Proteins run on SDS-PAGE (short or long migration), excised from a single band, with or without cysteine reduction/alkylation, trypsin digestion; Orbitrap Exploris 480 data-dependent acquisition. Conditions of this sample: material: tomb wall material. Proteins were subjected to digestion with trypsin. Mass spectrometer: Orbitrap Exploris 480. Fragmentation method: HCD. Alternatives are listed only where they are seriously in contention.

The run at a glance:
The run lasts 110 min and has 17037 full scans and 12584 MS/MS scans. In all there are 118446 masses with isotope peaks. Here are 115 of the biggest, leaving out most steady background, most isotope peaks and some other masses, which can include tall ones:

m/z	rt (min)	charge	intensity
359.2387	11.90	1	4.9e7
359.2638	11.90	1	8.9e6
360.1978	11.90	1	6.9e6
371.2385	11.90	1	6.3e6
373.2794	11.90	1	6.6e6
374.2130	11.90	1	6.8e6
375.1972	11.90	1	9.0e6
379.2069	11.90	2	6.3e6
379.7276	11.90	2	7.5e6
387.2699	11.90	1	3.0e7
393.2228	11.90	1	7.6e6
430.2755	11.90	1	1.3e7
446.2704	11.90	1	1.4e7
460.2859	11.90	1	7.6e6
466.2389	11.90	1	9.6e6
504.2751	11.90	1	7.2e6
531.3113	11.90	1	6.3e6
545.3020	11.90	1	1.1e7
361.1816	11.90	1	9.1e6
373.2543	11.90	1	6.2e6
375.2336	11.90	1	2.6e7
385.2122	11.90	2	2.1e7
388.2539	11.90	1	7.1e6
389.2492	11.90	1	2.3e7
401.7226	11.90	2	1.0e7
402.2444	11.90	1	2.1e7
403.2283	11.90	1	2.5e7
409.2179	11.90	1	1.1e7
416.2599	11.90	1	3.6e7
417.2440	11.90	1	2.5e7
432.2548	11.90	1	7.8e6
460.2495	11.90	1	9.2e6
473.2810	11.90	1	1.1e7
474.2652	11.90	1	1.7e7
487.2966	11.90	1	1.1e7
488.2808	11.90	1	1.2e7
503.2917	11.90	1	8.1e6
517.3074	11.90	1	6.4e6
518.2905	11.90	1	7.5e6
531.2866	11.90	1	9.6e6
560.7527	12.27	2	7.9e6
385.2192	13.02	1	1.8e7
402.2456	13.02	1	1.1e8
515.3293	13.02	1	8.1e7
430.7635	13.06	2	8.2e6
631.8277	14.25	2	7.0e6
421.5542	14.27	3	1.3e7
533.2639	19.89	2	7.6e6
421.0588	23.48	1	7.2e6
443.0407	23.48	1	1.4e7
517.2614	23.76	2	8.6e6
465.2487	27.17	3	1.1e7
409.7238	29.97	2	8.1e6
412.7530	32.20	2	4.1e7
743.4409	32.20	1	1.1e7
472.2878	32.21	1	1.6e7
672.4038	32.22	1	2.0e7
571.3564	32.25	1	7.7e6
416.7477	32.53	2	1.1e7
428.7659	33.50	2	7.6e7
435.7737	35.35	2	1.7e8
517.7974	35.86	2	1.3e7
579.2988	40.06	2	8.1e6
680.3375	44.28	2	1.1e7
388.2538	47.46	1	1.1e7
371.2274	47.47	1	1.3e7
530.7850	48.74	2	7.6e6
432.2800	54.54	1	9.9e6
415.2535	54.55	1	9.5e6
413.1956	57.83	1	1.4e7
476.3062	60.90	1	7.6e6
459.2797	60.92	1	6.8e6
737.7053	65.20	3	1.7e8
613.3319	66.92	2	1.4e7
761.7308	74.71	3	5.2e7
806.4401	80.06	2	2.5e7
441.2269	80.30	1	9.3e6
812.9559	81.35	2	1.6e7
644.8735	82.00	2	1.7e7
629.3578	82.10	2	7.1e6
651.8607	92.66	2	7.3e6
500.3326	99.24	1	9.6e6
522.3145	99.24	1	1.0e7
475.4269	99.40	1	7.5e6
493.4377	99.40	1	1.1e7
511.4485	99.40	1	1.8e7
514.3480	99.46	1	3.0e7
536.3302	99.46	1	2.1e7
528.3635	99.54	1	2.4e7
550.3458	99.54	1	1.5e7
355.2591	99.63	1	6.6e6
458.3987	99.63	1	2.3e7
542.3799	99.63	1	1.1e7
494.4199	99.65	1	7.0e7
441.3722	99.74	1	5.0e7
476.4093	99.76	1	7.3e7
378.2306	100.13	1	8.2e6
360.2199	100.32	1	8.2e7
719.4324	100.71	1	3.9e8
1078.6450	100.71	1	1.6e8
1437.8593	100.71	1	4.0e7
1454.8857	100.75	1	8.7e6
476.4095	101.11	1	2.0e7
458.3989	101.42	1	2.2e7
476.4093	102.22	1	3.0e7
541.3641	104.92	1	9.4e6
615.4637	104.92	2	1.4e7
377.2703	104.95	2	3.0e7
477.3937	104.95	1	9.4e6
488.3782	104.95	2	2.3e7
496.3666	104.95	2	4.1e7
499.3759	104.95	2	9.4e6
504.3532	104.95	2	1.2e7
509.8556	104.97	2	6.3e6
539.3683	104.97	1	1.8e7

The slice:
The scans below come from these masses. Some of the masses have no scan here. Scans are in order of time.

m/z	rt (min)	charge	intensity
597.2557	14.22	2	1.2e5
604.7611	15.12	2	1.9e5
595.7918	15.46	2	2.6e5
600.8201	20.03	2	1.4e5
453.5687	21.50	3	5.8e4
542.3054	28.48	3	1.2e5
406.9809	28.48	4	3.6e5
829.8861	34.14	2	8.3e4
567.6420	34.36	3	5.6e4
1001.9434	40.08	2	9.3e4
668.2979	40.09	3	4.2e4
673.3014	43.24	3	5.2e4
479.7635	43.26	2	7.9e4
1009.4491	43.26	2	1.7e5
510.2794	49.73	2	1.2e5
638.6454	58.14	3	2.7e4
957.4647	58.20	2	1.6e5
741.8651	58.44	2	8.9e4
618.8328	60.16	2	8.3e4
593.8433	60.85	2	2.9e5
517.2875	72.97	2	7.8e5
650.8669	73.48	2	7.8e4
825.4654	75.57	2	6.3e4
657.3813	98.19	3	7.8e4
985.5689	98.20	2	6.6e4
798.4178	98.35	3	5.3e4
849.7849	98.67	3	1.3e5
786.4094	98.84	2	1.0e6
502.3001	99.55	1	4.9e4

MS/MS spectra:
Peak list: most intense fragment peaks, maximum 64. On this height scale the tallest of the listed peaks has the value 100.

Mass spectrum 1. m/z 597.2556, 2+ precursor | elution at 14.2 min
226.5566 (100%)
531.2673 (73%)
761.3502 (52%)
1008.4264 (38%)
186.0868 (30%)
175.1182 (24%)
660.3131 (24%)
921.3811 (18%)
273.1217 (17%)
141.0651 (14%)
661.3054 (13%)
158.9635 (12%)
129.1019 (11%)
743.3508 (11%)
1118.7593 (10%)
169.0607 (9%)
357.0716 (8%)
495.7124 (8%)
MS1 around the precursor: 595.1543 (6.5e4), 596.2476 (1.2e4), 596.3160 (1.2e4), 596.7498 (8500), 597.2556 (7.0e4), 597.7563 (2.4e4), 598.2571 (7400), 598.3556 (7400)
Ion assignments:
mz,ion
175.1182,y1
531.2673,y4
660.3131,y5
761.3502,y6
921.3811,y7
1008.4264,y8
186.0868,b2
273.1217,b3
743.3508,y6-H2O
495.7124,y8-H2O²⁺
169.0607,b2-NH3
Sequence: ANSC[Carbamidomethyl]TEPC[Carbamidomethyl]VR
Reliability: 99%

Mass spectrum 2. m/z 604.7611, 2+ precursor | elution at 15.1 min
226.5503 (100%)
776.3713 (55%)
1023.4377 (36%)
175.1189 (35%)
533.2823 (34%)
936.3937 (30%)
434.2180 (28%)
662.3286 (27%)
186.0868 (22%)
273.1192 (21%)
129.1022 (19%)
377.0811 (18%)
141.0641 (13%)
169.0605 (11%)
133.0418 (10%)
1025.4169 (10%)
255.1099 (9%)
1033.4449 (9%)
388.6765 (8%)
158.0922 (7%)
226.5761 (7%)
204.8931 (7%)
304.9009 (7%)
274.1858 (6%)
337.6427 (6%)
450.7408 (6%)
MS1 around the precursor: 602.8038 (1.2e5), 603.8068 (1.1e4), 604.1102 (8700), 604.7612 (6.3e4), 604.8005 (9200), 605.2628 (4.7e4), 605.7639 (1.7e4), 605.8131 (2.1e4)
Ion assignments:
mz,ion
175.1189,y1
274.1858,y2
434.2180,y3
533.2823,y4
662.3286,y5
776.3713,y6
936.3937,y7
1023.4377,y8
186.0868,b2
273.1192,b3
169.0605,b2-NH3
255.1099,b3-H2O
158.0922,a2
133.0418,immonium C(cam)
Sequence: ANSC[Carbamidomethyl]NEVC[Carbamidomethyl]VR
Reliability: 99%

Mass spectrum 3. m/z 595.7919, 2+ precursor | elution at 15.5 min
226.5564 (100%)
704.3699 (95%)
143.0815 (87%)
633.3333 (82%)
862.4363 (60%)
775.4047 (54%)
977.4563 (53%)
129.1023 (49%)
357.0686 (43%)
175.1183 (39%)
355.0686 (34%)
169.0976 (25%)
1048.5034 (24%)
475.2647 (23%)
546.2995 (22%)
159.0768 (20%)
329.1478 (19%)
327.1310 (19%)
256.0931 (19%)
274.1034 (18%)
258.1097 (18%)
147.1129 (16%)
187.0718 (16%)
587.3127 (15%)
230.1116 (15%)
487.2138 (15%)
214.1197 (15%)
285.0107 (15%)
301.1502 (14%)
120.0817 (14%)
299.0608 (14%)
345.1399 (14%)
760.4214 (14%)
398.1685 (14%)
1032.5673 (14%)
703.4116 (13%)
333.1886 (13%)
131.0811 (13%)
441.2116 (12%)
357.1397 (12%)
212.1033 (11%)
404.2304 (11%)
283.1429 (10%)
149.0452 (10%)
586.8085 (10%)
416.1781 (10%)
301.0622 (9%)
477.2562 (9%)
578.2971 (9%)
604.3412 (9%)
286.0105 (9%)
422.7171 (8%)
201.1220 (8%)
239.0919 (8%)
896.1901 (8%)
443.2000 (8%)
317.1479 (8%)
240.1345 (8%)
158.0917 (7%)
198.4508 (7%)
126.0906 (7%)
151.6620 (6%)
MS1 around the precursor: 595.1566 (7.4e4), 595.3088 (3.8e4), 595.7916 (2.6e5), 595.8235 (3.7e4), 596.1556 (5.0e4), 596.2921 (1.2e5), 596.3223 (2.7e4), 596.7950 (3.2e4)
Ion assignments:
mz,ion
147.1129,y1
704.3699,y6
775.4047,y7
187.0718,b2
258.1097,b3
345.1399,b4
416.1781,b5
487.2138,b6
129.1023,y1-H2O
327.1310,b4-H2O
398.1685,b5-H2O
159.0768,a2
230.1116,a3
317.1479,a4
301.1502,internal-ASAA
Sequence: EGASAAETNRGK
Reliability: 80%
Also possible: other - 20%

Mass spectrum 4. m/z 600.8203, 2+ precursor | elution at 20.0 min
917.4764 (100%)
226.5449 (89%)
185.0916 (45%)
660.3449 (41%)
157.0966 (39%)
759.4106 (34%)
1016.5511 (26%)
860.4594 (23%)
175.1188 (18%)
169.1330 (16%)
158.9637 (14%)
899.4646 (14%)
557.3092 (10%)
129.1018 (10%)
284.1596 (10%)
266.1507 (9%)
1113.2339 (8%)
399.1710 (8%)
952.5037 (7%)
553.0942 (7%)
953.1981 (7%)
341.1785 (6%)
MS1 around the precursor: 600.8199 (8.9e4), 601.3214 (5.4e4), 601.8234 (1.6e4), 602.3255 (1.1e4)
Ion assignments:
mz,ion
175.1188,y1
860.4594,y7
1016.5511,y9
557.3092,y10²⁺
185.0916,b2
341.1785,b4
157.0966,a2
Sequence: SPGVRGSLE[Methyl]ER
Reliability: 15%
Also possible: SPGVRGSLEE[Methyl]R - 15%; SPGVR[Methyl]GSLEER - 10%; other - 60%
The site of the modification is ambiguous.

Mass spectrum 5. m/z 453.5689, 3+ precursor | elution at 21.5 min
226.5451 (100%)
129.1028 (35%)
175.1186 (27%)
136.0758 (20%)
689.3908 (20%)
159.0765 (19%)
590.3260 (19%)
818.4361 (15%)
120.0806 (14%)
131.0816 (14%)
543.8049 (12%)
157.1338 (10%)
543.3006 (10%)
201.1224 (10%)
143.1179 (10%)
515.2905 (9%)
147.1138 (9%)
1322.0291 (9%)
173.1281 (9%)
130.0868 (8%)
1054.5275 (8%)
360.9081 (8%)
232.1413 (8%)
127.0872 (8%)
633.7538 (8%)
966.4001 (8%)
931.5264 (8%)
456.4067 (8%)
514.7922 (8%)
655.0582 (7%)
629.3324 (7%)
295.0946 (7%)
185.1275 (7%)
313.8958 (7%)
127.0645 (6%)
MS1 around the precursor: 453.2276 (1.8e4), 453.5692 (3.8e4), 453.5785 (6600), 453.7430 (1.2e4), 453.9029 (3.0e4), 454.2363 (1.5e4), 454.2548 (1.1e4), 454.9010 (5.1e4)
Ion assignments:
mz,ion
175.1186,y1
232.1413,y2
590.3260,y5
689.3908,y6
818.4361,y7
931.5264,y8
514.7922,y9²⁺
543.3006,y10²⁺
629.3324,y12²⁺
159.0765,b2
131.0816,a2
515.2905,y9²⁺ iso1
543.8049,y10²⁺ iso1
Sequence: TGDGPLEVTKEGR
Reliability: 99%

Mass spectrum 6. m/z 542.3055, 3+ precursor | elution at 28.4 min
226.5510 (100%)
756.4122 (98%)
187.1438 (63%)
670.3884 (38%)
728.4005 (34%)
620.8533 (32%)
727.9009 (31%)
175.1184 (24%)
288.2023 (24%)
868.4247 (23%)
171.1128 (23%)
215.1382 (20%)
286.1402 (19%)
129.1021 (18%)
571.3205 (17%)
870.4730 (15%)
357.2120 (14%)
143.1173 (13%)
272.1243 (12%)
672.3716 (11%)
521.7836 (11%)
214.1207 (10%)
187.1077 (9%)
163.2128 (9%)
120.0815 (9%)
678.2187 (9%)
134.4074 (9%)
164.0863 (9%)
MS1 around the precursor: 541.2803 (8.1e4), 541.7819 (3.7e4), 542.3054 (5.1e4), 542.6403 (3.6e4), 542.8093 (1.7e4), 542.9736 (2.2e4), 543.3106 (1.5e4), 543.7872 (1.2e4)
Ion assignments:
mz,ion
175.1184,y1
288.2023,y2
521.7836,y8²⁺
571.3205,y9²⁺
620.8533,y10²⁺
727.9009,y12²⁺
756.4122,y13²⁺
171.1128,b2
286.1402,b3
143.1173,a2
272.1243,internal-GDV
357.2120,internal-VKE
728.4005,y12²⁺ iso1
Sequence: IGDVVVKEDRPEIR
Reliability: 98%

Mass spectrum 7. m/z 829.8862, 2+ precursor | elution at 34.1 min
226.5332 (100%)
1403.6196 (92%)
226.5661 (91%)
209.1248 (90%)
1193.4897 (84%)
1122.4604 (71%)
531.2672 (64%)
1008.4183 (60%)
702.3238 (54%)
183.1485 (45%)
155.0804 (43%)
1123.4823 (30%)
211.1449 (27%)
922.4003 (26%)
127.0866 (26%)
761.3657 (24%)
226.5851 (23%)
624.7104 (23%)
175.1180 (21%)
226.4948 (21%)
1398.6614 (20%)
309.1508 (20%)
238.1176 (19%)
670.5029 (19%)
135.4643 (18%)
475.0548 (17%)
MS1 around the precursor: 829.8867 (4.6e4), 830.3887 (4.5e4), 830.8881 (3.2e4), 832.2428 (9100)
Compared with scan 1, the neutral mass is about 465.26 Da heavier. Shared peaks include scan 1's y1, y4 and y8.
Ion assignments:
mz,ion
175.1180,y1
531.2672,y4
1008.4183,y8
1122.4604,y9
1193.4897,y10
1403.6196,y12
702.3238,y12²⁺
155.0804,b2
238.1176,b3-H2O
127.0866,a2
183.1485,internal-PL-CO
211.1449,internal-PL
Sequence: GPTPLANSC[Carbamidomethyl]TEPC[Carbamidomethyl]VR
Reliability: 99%

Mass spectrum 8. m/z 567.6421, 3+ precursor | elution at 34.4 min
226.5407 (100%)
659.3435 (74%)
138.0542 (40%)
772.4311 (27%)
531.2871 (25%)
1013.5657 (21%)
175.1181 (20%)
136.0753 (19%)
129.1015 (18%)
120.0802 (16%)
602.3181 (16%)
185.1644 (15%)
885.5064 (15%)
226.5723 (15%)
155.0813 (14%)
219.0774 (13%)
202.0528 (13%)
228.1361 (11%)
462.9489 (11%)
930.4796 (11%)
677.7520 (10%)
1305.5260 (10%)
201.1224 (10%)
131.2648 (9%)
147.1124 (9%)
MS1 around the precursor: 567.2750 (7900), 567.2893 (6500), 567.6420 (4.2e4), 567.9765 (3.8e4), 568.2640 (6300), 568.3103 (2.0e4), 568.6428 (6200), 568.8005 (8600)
Ion assignments:
mz,ion
175.1181,y1
531.2871,y5
602.3181,y6
659.3435,y7
772.4311,y8
885.5064,y9
1013.5657,y10
219.0774,b2
155.0813,b2-CH4SO
Sequence: AM[Oxidation]GGNKIQLLGAGTTPR
Reliability: 99%

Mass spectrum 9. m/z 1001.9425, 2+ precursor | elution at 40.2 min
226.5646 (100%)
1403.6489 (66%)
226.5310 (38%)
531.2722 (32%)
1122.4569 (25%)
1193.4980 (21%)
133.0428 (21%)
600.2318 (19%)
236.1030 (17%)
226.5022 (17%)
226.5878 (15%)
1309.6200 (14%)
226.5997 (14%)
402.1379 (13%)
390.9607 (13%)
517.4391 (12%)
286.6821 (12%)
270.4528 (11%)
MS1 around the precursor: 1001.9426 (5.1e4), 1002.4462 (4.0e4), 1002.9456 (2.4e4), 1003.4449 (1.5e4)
Relative to scan 7, this peptide measures about 344.11 Da heavier. Shared peaks include that scan's y4, y9, y10 and y12.
Ion assignments:
mz,ion
531.2722,y4
1122.4569,y9
1193.4980,y10
1403.6489,y12
402.1379,b4
133.0428,immonium C(cam)
Sequence: SPC[Carbamidomethyl]GPTPLANSC[Carbamidomethyl]TEPC[Carbamidomethyl]VR
Reliability: 90%

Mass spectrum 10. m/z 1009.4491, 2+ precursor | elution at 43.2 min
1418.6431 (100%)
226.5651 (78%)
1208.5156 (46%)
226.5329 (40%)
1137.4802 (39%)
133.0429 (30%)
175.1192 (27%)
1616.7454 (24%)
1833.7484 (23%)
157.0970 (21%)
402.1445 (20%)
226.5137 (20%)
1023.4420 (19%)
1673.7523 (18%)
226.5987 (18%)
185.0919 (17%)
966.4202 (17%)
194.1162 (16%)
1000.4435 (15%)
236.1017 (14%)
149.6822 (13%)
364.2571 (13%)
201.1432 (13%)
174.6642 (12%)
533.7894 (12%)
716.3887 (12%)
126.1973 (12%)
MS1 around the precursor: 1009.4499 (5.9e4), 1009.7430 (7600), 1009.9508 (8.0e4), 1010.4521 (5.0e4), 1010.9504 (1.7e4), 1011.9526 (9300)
Ion assignments:
mz,ion
175.1192,y1
1023.4420,y8
1137.4802,y9
1208.5156,y10
1418.6431,y12
1616.7454,y14
185.0919,b2
402.1445,b4
157.0970,a2
1000.4435,parent-H2O²⁺
133.0429,immonium C(cam)
Sequence: SPC[Carbamidomethyl]GPTPLANSC[Carbamidomethyl]NEVC[Carbamidomethyl]VR
Reliability: 90%

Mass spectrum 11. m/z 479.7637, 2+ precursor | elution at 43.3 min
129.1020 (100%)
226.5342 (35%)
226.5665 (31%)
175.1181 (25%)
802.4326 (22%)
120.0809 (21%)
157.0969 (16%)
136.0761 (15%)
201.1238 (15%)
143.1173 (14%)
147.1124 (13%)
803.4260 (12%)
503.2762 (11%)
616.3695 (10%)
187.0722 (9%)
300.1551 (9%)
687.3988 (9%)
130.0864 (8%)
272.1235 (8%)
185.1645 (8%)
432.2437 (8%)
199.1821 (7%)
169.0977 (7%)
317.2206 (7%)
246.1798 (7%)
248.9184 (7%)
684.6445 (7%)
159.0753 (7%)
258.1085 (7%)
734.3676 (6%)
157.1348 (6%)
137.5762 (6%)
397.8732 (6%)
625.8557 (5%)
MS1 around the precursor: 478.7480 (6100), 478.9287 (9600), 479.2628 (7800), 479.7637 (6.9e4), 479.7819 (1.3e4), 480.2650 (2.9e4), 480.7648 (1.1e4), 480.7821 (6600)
Ion assignments:
mz,ion
147.1124,y1
246.1798,y2
317.2206,y3
432.2437,y4
503.2762,y5
616.3695,y6
687.3988,y7
802.4326,y8
157.0969,b2
272.1235,b3
130.0864,y1-NH3
129.1020,a2
159.0753,internal-DA-CO
187.0722,internal-DA
258.1085,internal-AN[Deamidated]A
300.1551,internal-DAL
Sequence: GVDALAN[Deamidated]AVK
Reliability: 99%

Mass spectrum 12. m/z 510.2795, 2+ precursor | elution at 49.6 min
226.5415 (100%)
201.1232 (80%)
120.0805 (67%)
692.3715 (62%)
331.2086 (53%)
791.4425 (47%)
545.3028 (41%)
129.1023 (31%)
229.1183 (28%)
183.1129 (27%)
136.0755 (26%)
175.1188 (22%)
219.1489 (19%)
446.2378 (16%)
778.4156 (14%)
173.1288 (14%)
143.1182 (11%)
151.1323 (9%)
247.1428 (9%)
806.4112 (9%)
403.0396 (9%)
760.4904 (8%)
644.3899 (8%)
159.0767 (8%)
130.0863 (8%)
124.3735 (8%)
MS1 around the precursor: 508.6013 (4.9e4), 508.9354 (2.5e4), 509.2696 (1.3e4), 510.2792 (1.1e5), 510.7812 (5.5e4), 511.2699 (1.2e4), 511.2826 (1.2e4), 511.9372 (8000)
Ion assignments:
mz,ion
175.1188,y1
331.2086,y3
446.2378,y4
545.3028,y5
692.3715,y6
791.4425,y7
229.1183,b2
201.1232,a2
219.1489,internal-VF-CO
247.1428,internal-VF
120.0805,immonium F
Sequence: EVVFVDGVR
Reliability: 99%

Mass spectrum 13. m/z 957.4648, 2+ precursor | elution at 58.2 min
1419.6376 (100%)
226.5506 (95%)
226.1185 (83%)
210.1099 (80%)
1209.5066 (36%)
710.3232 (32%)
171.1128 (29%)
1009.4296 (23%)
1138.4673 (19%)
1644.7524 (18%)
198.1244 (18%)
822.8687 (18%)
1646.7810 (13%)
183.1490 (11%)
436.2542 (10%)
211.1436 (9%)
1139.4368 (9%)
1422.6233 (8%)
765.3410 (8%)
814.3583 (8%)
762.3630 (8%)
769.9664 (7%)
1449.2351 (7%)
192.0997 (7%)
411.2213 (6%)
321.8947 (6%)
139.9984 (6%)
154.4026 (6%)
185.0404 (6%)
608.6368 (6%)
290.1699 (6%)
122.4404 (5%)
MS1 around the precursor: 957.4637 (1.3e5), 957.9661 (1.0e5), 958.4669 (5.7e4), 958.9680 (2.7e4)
Ion assignments:
mz,ion
762.3630,y6
1009.4296,y8
1138.4673,y9
1209.5066,y10
1419.6376,y12
710.3232,y12²⁺
1644.7524,y14
822.8687,y14²⁺
171.1128,b2
765.3410,y13-H2O²⁺
814.3583,y14-NH3²⁺
183.1490,internal-PI-CO
198.1244,internal-PQ-CO
211.1436,internal-PI
226.1185,internal-PQ
436.2542,internal-PQPI
Sequence: VAVPQPIAESC[Carbamidomethyl]NELC[Carbamidomethyl]AR
Reliability: 90%

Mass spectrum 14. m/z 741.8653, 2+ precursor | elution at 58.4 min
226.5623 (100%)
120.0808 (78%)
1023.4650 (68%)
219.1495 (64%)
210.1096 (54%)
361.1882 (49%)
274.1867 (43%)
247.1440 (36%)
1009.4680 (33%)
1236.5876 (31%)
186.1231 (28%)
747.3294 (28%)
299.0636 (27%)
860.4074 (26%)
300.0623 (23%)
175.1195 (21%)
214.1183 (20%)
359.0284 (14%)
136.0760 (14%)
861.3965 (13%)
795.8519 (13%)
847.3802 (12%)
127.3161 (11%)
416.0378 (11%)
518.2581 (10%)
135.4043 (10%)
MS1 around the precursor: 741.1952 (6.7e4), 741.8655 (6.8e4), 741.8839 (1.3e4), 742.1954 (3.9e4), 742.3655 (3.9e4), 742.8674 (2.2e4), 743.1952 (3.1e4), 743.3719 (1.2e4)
Ion assignments: none
Sequence: not identified

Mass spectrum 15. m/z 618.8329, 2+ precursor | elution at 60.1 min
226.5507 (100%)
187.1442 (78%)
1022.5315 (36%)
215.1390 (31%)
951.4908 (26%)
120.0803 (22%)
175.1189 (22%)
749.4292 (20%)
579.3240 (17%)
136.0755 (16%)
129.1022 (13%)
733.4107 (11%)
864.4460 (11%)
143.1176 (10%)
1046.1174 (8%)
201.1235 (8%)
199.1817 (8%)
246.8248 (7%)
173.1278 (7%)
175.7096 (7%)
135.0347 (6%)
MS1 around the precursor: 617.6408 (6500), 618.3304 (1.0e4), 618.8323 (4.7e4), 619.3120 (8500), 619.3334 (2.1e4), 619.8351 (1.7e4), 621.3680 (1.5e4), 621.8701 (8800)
Ion assignments: none
Sequence: unassigned

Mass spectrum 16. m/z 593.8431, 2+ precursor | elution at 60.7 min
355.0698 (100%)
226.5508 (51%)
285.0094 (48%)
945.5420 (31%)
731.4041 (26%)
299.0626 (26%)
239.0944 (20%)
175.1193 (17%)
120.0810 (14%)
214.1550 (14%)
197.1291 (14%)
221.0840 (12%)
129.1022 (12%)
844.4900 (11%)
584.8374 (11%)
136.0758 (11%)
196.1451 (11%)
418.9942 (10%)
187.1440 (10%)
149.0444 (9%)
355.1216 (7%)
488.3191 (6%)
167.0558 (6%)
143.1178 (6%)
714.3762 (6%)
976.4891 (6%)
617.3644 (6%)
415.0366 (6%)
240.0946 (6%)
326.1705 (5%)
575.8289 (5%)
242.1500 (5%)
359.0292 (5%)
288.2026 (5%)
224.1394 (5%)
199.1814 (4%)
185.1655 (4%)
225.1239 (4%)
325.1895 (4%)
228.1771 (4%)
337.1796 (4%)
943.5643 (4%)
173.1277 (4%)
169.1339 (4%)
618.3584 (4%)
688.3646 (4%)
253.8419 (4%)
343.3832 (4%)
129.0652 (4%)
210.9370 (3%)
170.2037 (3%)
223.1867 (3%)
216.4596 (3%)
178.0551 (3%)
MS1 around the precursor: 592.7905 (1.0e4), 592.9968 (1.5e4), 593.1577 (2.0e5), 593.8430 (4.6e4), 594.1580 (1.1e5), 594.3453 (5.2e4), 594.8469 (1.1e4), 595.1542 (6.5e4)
Ion assignments:
mz,ion
175.1193,y1
288.2026,y2
488.3191,y4
617.3644,y5
731.4041,y6
844.4900,y7
945.5420,y8
242.1500,b2
714.3762,y6-NH3
224.1394,b2-H2O
225.1239,b2-NH3
325.1895,b3-H2O
326.1705,b3-NH3
214.1550,a2
584.8374,parent-H2O²⁺
Sequence: QLTLNESIIR
Reliability: 50%
Also possible: QLTLNESILR - 50%
Mass alone cannot separate the I and L versions.

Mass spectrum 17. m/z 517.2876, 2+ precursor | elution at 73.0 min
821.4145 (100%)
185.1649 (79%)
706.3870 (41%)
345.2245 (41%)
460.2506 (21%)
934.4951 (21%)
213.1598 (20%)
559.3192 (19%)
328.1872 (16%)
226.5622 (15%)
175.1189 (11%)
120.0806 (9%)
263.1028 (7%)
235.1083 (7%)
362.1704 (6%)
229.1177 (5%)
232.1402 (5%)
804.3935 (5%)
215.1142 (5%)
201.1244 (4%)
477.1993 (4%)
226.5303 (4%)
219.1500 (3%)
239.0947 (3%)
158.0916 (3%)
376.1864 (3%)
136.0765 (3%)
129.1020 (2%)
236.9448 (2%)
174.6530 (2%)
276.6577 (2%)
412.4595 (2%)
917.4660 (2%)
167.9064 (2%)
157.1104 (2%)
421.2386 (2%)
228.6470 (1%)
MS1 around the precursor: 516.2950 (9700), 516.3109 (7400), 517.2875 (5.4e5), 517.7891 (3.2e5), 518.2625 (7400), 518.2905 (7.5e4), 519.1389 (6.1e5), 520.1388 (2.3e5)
Compared with scan 12, this peptide measures about 14.02 Da heavier. Shared peaks include scan 12's b2 and y1. Shifted by that mass: that scan's y4 to 460.2506, y5 to 559.3192, y6 to 706.3870.
Ion assignments:
mz,ion
175.1189,y1
460.2506,y4
559.3192,y5
706.3870,y6
229.1177,b2
328.1872,b3
158.0916,y1-NH3
201.1244,a2
376.1864,internal-FVD[Methyl]
120.0806,immonium F
Sequence: EVVFVD[Methyl]GVR
Reliability: 75%
Also possible: LVFDVEVGR - 20%

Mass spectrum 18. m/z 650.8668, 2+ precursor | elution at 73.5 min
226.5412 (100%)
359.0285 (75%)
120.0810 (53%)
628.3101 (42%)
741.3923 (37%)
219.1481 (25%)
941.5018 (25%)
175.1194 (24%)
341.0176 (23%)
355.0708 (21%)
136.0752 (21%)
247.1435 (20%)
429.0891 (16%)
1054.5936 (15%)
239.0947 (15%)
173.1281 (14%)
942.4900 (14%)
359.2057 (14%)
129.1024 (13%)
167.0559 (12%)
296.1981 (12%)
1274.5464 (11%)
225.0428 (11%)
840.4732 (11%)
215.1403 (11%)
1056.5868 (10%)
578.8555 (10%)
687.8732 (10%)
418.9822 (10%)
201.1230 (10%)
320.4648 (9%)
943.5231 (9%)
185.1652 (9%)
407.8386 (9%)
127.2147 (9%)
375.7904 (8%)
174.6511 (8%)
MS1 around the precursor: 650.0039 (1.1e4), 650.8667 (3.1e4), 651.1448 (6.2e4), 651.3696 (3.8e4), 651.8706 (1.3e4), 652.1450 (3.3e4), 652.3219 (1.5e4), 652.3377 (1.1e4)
Ion assignments:
mz,ion
175.1194,y1
359.2057,y3
628.3101,y6
741.3923,y7
840.4732,y8
941.5018,y9
1054.5936,y10
247.1435,b2
219.1481,a2
120.0810,immonium F
Sequence: FVLTVLGPDSPR
Reliability: 99%

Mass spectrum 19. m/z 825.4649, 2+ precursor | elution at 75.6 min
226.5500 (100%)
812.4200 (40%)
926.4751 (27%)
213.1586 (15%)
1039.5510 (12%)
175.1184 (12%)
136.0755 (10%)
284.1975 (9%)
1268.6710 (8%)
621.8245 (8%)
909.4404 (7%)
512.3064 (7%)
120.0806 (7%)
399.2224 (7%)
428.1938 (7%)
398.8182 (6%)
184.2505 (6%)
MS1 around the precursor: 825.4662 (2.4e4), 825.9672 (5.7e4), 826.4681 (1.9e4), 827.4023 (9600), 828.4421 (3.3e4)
Ion assignments:
mz,ion
175.1184,y1
812.4200,y8
926.4751,y9
1039.5510,y10
213.1586,b2
284.1975,b3
909.4404,y9-NH3
399.2224,internal-LAVD
Sequence: VLAVDLLNPSPAAE[Methyl]AR
Reliability: 35%
Also possible: other - 65%

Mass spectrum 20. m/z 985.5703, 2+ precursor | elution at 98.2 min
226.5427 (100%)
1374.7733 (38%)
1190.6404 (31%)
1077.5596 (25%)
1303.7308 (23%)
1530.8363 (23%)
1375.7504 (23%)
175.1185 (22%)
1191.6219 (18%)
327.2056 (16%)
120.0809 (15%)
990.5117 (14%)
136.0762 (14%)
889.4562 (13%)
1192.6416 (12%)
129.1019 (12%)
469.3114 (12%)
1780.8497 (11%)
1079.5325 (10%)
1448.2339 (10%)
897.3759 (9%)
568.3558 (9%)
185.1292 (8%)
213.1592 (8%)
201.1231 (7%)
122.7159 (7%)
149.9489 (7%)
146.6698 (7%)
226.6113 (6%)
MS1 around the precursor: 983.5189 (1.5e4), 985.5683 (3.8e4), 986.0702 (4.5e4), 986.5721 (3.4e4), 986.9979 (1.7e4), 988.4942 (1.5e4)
Ion assignments:
mz,ion
175.1185,y1
889.4562,y8
990.5117,y9
1077.5596,y10
1190.6404,y11
1303.7308,y12
1374.7733,y13
1530.8363,y15
213.1592,b2
327.2056,b4
185.1292,internal-AI
201.1231,internal-IS
Sequence: VLGGLGVAIISTSQGLLTDR
Reliability: 99%

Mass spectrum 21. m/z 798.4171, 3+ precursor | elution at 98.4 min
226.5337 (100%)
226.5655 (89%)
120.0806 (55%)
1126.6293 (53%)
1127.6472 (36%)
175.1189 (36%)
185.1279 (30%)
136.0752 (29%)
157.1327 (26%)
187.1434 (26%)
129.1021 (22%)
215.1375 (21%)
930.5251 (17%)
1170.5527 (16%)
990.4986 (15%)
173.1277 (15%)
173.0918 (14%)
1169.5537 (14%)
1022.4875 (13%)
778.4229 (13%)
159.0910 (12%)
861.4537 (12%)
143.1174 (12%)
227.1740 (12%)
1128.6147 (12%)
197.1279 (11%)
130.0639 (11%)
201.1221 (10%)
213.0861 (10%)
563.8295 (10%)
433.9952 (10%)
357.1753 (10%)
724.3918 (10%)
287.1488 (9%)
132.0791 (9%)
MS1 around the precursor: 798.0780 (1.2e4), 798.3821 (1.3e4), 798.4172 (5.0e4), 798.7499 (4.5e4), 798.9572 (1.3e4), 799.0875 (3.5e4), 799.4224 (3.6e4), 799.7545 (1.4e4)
Ion assignments: none
Sequence: unknown

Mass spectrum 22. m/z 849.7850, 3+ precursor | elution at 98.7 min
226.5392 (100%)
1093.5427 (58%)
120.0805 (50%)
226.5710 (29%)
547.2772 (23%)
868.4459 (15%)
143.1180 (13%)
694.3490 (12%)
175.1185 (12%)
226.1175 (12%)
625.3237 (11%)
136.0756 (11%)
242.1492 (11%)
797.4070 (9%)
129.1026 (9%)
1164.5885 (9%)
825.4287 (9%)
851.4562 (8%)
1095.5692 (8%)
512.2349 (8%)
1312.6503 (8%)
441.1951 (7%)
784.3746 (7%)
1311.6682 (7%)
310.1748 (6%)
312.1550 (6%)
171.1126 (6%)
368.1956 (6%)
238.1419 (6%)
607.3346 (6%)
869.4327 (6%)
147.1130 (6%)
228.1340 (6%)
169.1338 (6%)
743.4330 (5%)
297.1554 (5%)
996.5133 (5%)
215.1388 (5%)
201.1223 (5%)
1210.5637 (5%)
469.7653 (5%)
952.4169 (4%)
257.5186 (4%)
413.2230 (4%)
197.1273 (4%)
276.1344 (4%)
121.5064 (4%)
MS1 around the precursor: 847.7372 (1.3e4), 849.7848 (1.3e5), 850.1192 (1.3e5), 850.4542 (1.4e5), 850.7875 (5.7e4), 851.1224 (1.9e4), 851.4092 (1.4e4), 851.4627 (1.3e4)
Ion assignments:
mz,ion
147.1130,y1
310.1748,y2
797.4070,y7
868.4459,y8
996.5133,y9
1093.5427,y10
547.2772,y10²⁺
1164.5885,y11
1311.6682,y12
171.1126,b2
129.1026,y1-H2O
143.1180,a2
297.1554,internal-APQ
312.1550,internal-PVD
368.1956,internal-APQA
441.1951,internal-PVDE
512.2349,internal-PVDEA
625.3237,internal-PVDEAL
120.0805,immonium F
136.0756,immonium Y
Sequence: GLPVDEALSLLQFAPQAASETVYK
Reliability: 90%

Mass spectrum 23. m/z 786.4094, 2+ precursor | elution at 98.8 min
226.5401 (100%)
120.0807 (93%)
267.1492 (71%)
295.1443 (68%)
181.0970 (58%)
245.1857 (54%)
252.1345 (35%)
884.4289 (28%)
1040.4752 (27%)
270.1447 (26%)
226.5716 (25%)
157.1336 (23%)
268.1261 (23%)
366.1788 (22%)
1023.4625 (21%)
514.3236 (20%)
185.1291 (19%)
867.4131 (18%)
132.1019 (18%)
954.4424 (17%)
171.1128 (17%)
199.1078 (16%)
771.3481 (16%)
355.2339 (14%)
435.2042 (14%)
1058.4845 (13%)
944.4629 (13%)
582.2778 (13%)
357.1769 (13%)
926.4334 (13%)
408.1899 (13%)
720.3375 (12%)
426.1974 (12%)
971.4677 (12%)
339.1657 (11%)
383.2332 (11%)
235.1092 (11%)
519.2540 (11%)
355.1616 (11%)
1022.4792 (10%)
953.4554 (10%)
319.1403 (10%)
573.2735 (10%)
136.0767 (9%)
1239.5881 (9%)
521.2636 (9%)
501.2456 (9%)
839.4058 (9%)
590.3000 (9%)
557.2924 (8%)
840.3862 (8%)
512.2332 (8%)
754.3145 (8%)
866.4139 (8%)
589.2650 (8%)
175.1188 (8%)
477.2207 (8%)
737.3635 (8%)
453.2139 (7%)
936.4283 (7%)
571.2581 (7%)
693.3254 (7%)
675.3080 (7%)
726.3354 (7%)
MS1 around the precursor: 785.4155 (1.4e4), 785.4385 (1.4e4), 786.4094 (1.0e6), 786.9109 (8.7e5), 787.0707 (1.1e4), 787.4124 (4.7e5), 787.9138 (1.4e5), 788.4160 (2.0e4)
Ion assignments:
mz,ion
132.1019,y1
245.1857,y2
514.3236,y5
295.1443,b2
366.1788,b3
453.2139,b4
771.3481,b7
884.4289,b8
971.4677,b9
1058.4845,b10
435.2042,b4-H2O
754.3145,b7-NH3
866.4139,b8-H2O
953.4554,b9-H2O
954.4424,b9-NH3
1040.4752,b10-H2O
267.1492,a2
157.1336,internal-AI-CO
171.1128,internal-PT-CO
181.0970,internal-PT-H2O
185.1291,internal-AI
199.1078,internal-PT
235.1092,internal-SF
252.1345,internal-PTA-H2O
270.1447,internal-PTA
319.1403,internal-FGN
357.1769,internal-SPTA
120.0807,immonium F
Sequence: FFASFGNLSSPTAIL
Reliability: 99%

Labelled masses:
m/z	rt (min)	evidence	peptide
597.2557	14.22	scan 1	ANSC[Carbamidomethyl]TEPC[Carbamidomethyl]VR
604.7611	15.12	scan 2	ANSC[Carbamidomethyl]NEVC[Carbamidomethyl]VR
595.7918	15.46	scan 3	EGASAAETNRGK (uncertain)
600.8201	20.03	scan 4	SPGVRGSLE[Methyl]ER (only a guess)
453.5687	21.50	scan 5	TGDGPLEVTKEGR
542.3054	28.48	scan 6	IGDVVVKEDRPEIR
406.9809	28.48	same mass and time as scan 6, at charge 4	IGDVVVKEDRPEIR
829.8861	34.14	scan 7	GPTPLANSC[Carbamidomethyl]TEPC[Carbamidomethyl]VR
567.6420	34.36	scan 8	AM[Oxidation]GGNKIQLLGAGTTPR
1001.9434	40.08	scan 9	SPC[Carbamidomethyl]GPTPLANSC[Carbamidomethyl]TEPC[Carbamidomethyl]VR
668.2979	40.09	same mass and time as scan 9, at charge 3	SPC[Carbamidomethyl]GPTPLANSC[Carbamidomethyl]TEPC[Carbamidomethyl]VR
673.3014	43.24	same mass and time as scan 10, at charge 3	SPC[Carbamidomethyl]GPTPLANSC[Carbamidomethyl]NEVC[Carbamidomethyl]VR
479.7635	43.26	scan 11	GVDALAN[Deamidated]AVK
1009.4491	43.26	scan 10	SPC[Carbamidomethyl]GPTPLANSC[Carbamidomethyl]NEVC[Carbamidomethyl]VR
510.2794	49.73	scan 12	EVVFVDGVR
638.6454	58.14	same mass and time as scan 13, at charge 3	VAVPQPIAESC[Carbamidomethyl]NELC[Carbamidomethyl]AR
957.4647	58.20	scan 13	VAVPQPIAESC[Carbamidomethyl]NELC[Carbamidomethyl]AR
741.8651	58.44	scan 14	unlabelled
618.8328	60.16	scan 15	unlabelled
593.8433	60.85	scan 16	QLTLNESIIR (I or L uncertain)
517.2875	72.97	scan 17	EVVFVD[Methyl]GVR (uncertain)
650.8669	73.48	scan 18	FVLTVLGPDSPR
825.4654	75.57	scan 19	VLAVDLLNPSPAAE[Methyl]AR (only a guess)
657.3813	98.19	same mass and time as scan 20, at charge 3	VLGGLGVAIISTSQGLLTDR
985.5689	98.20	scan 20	VLGGLGVAIISTSQGLLTDR
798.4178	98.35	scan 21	unlabelled
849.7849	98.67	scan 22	GLPVDEALSLLQFAPQAASETVYK
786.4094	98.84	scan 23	FFASFGNLSSPTAIL
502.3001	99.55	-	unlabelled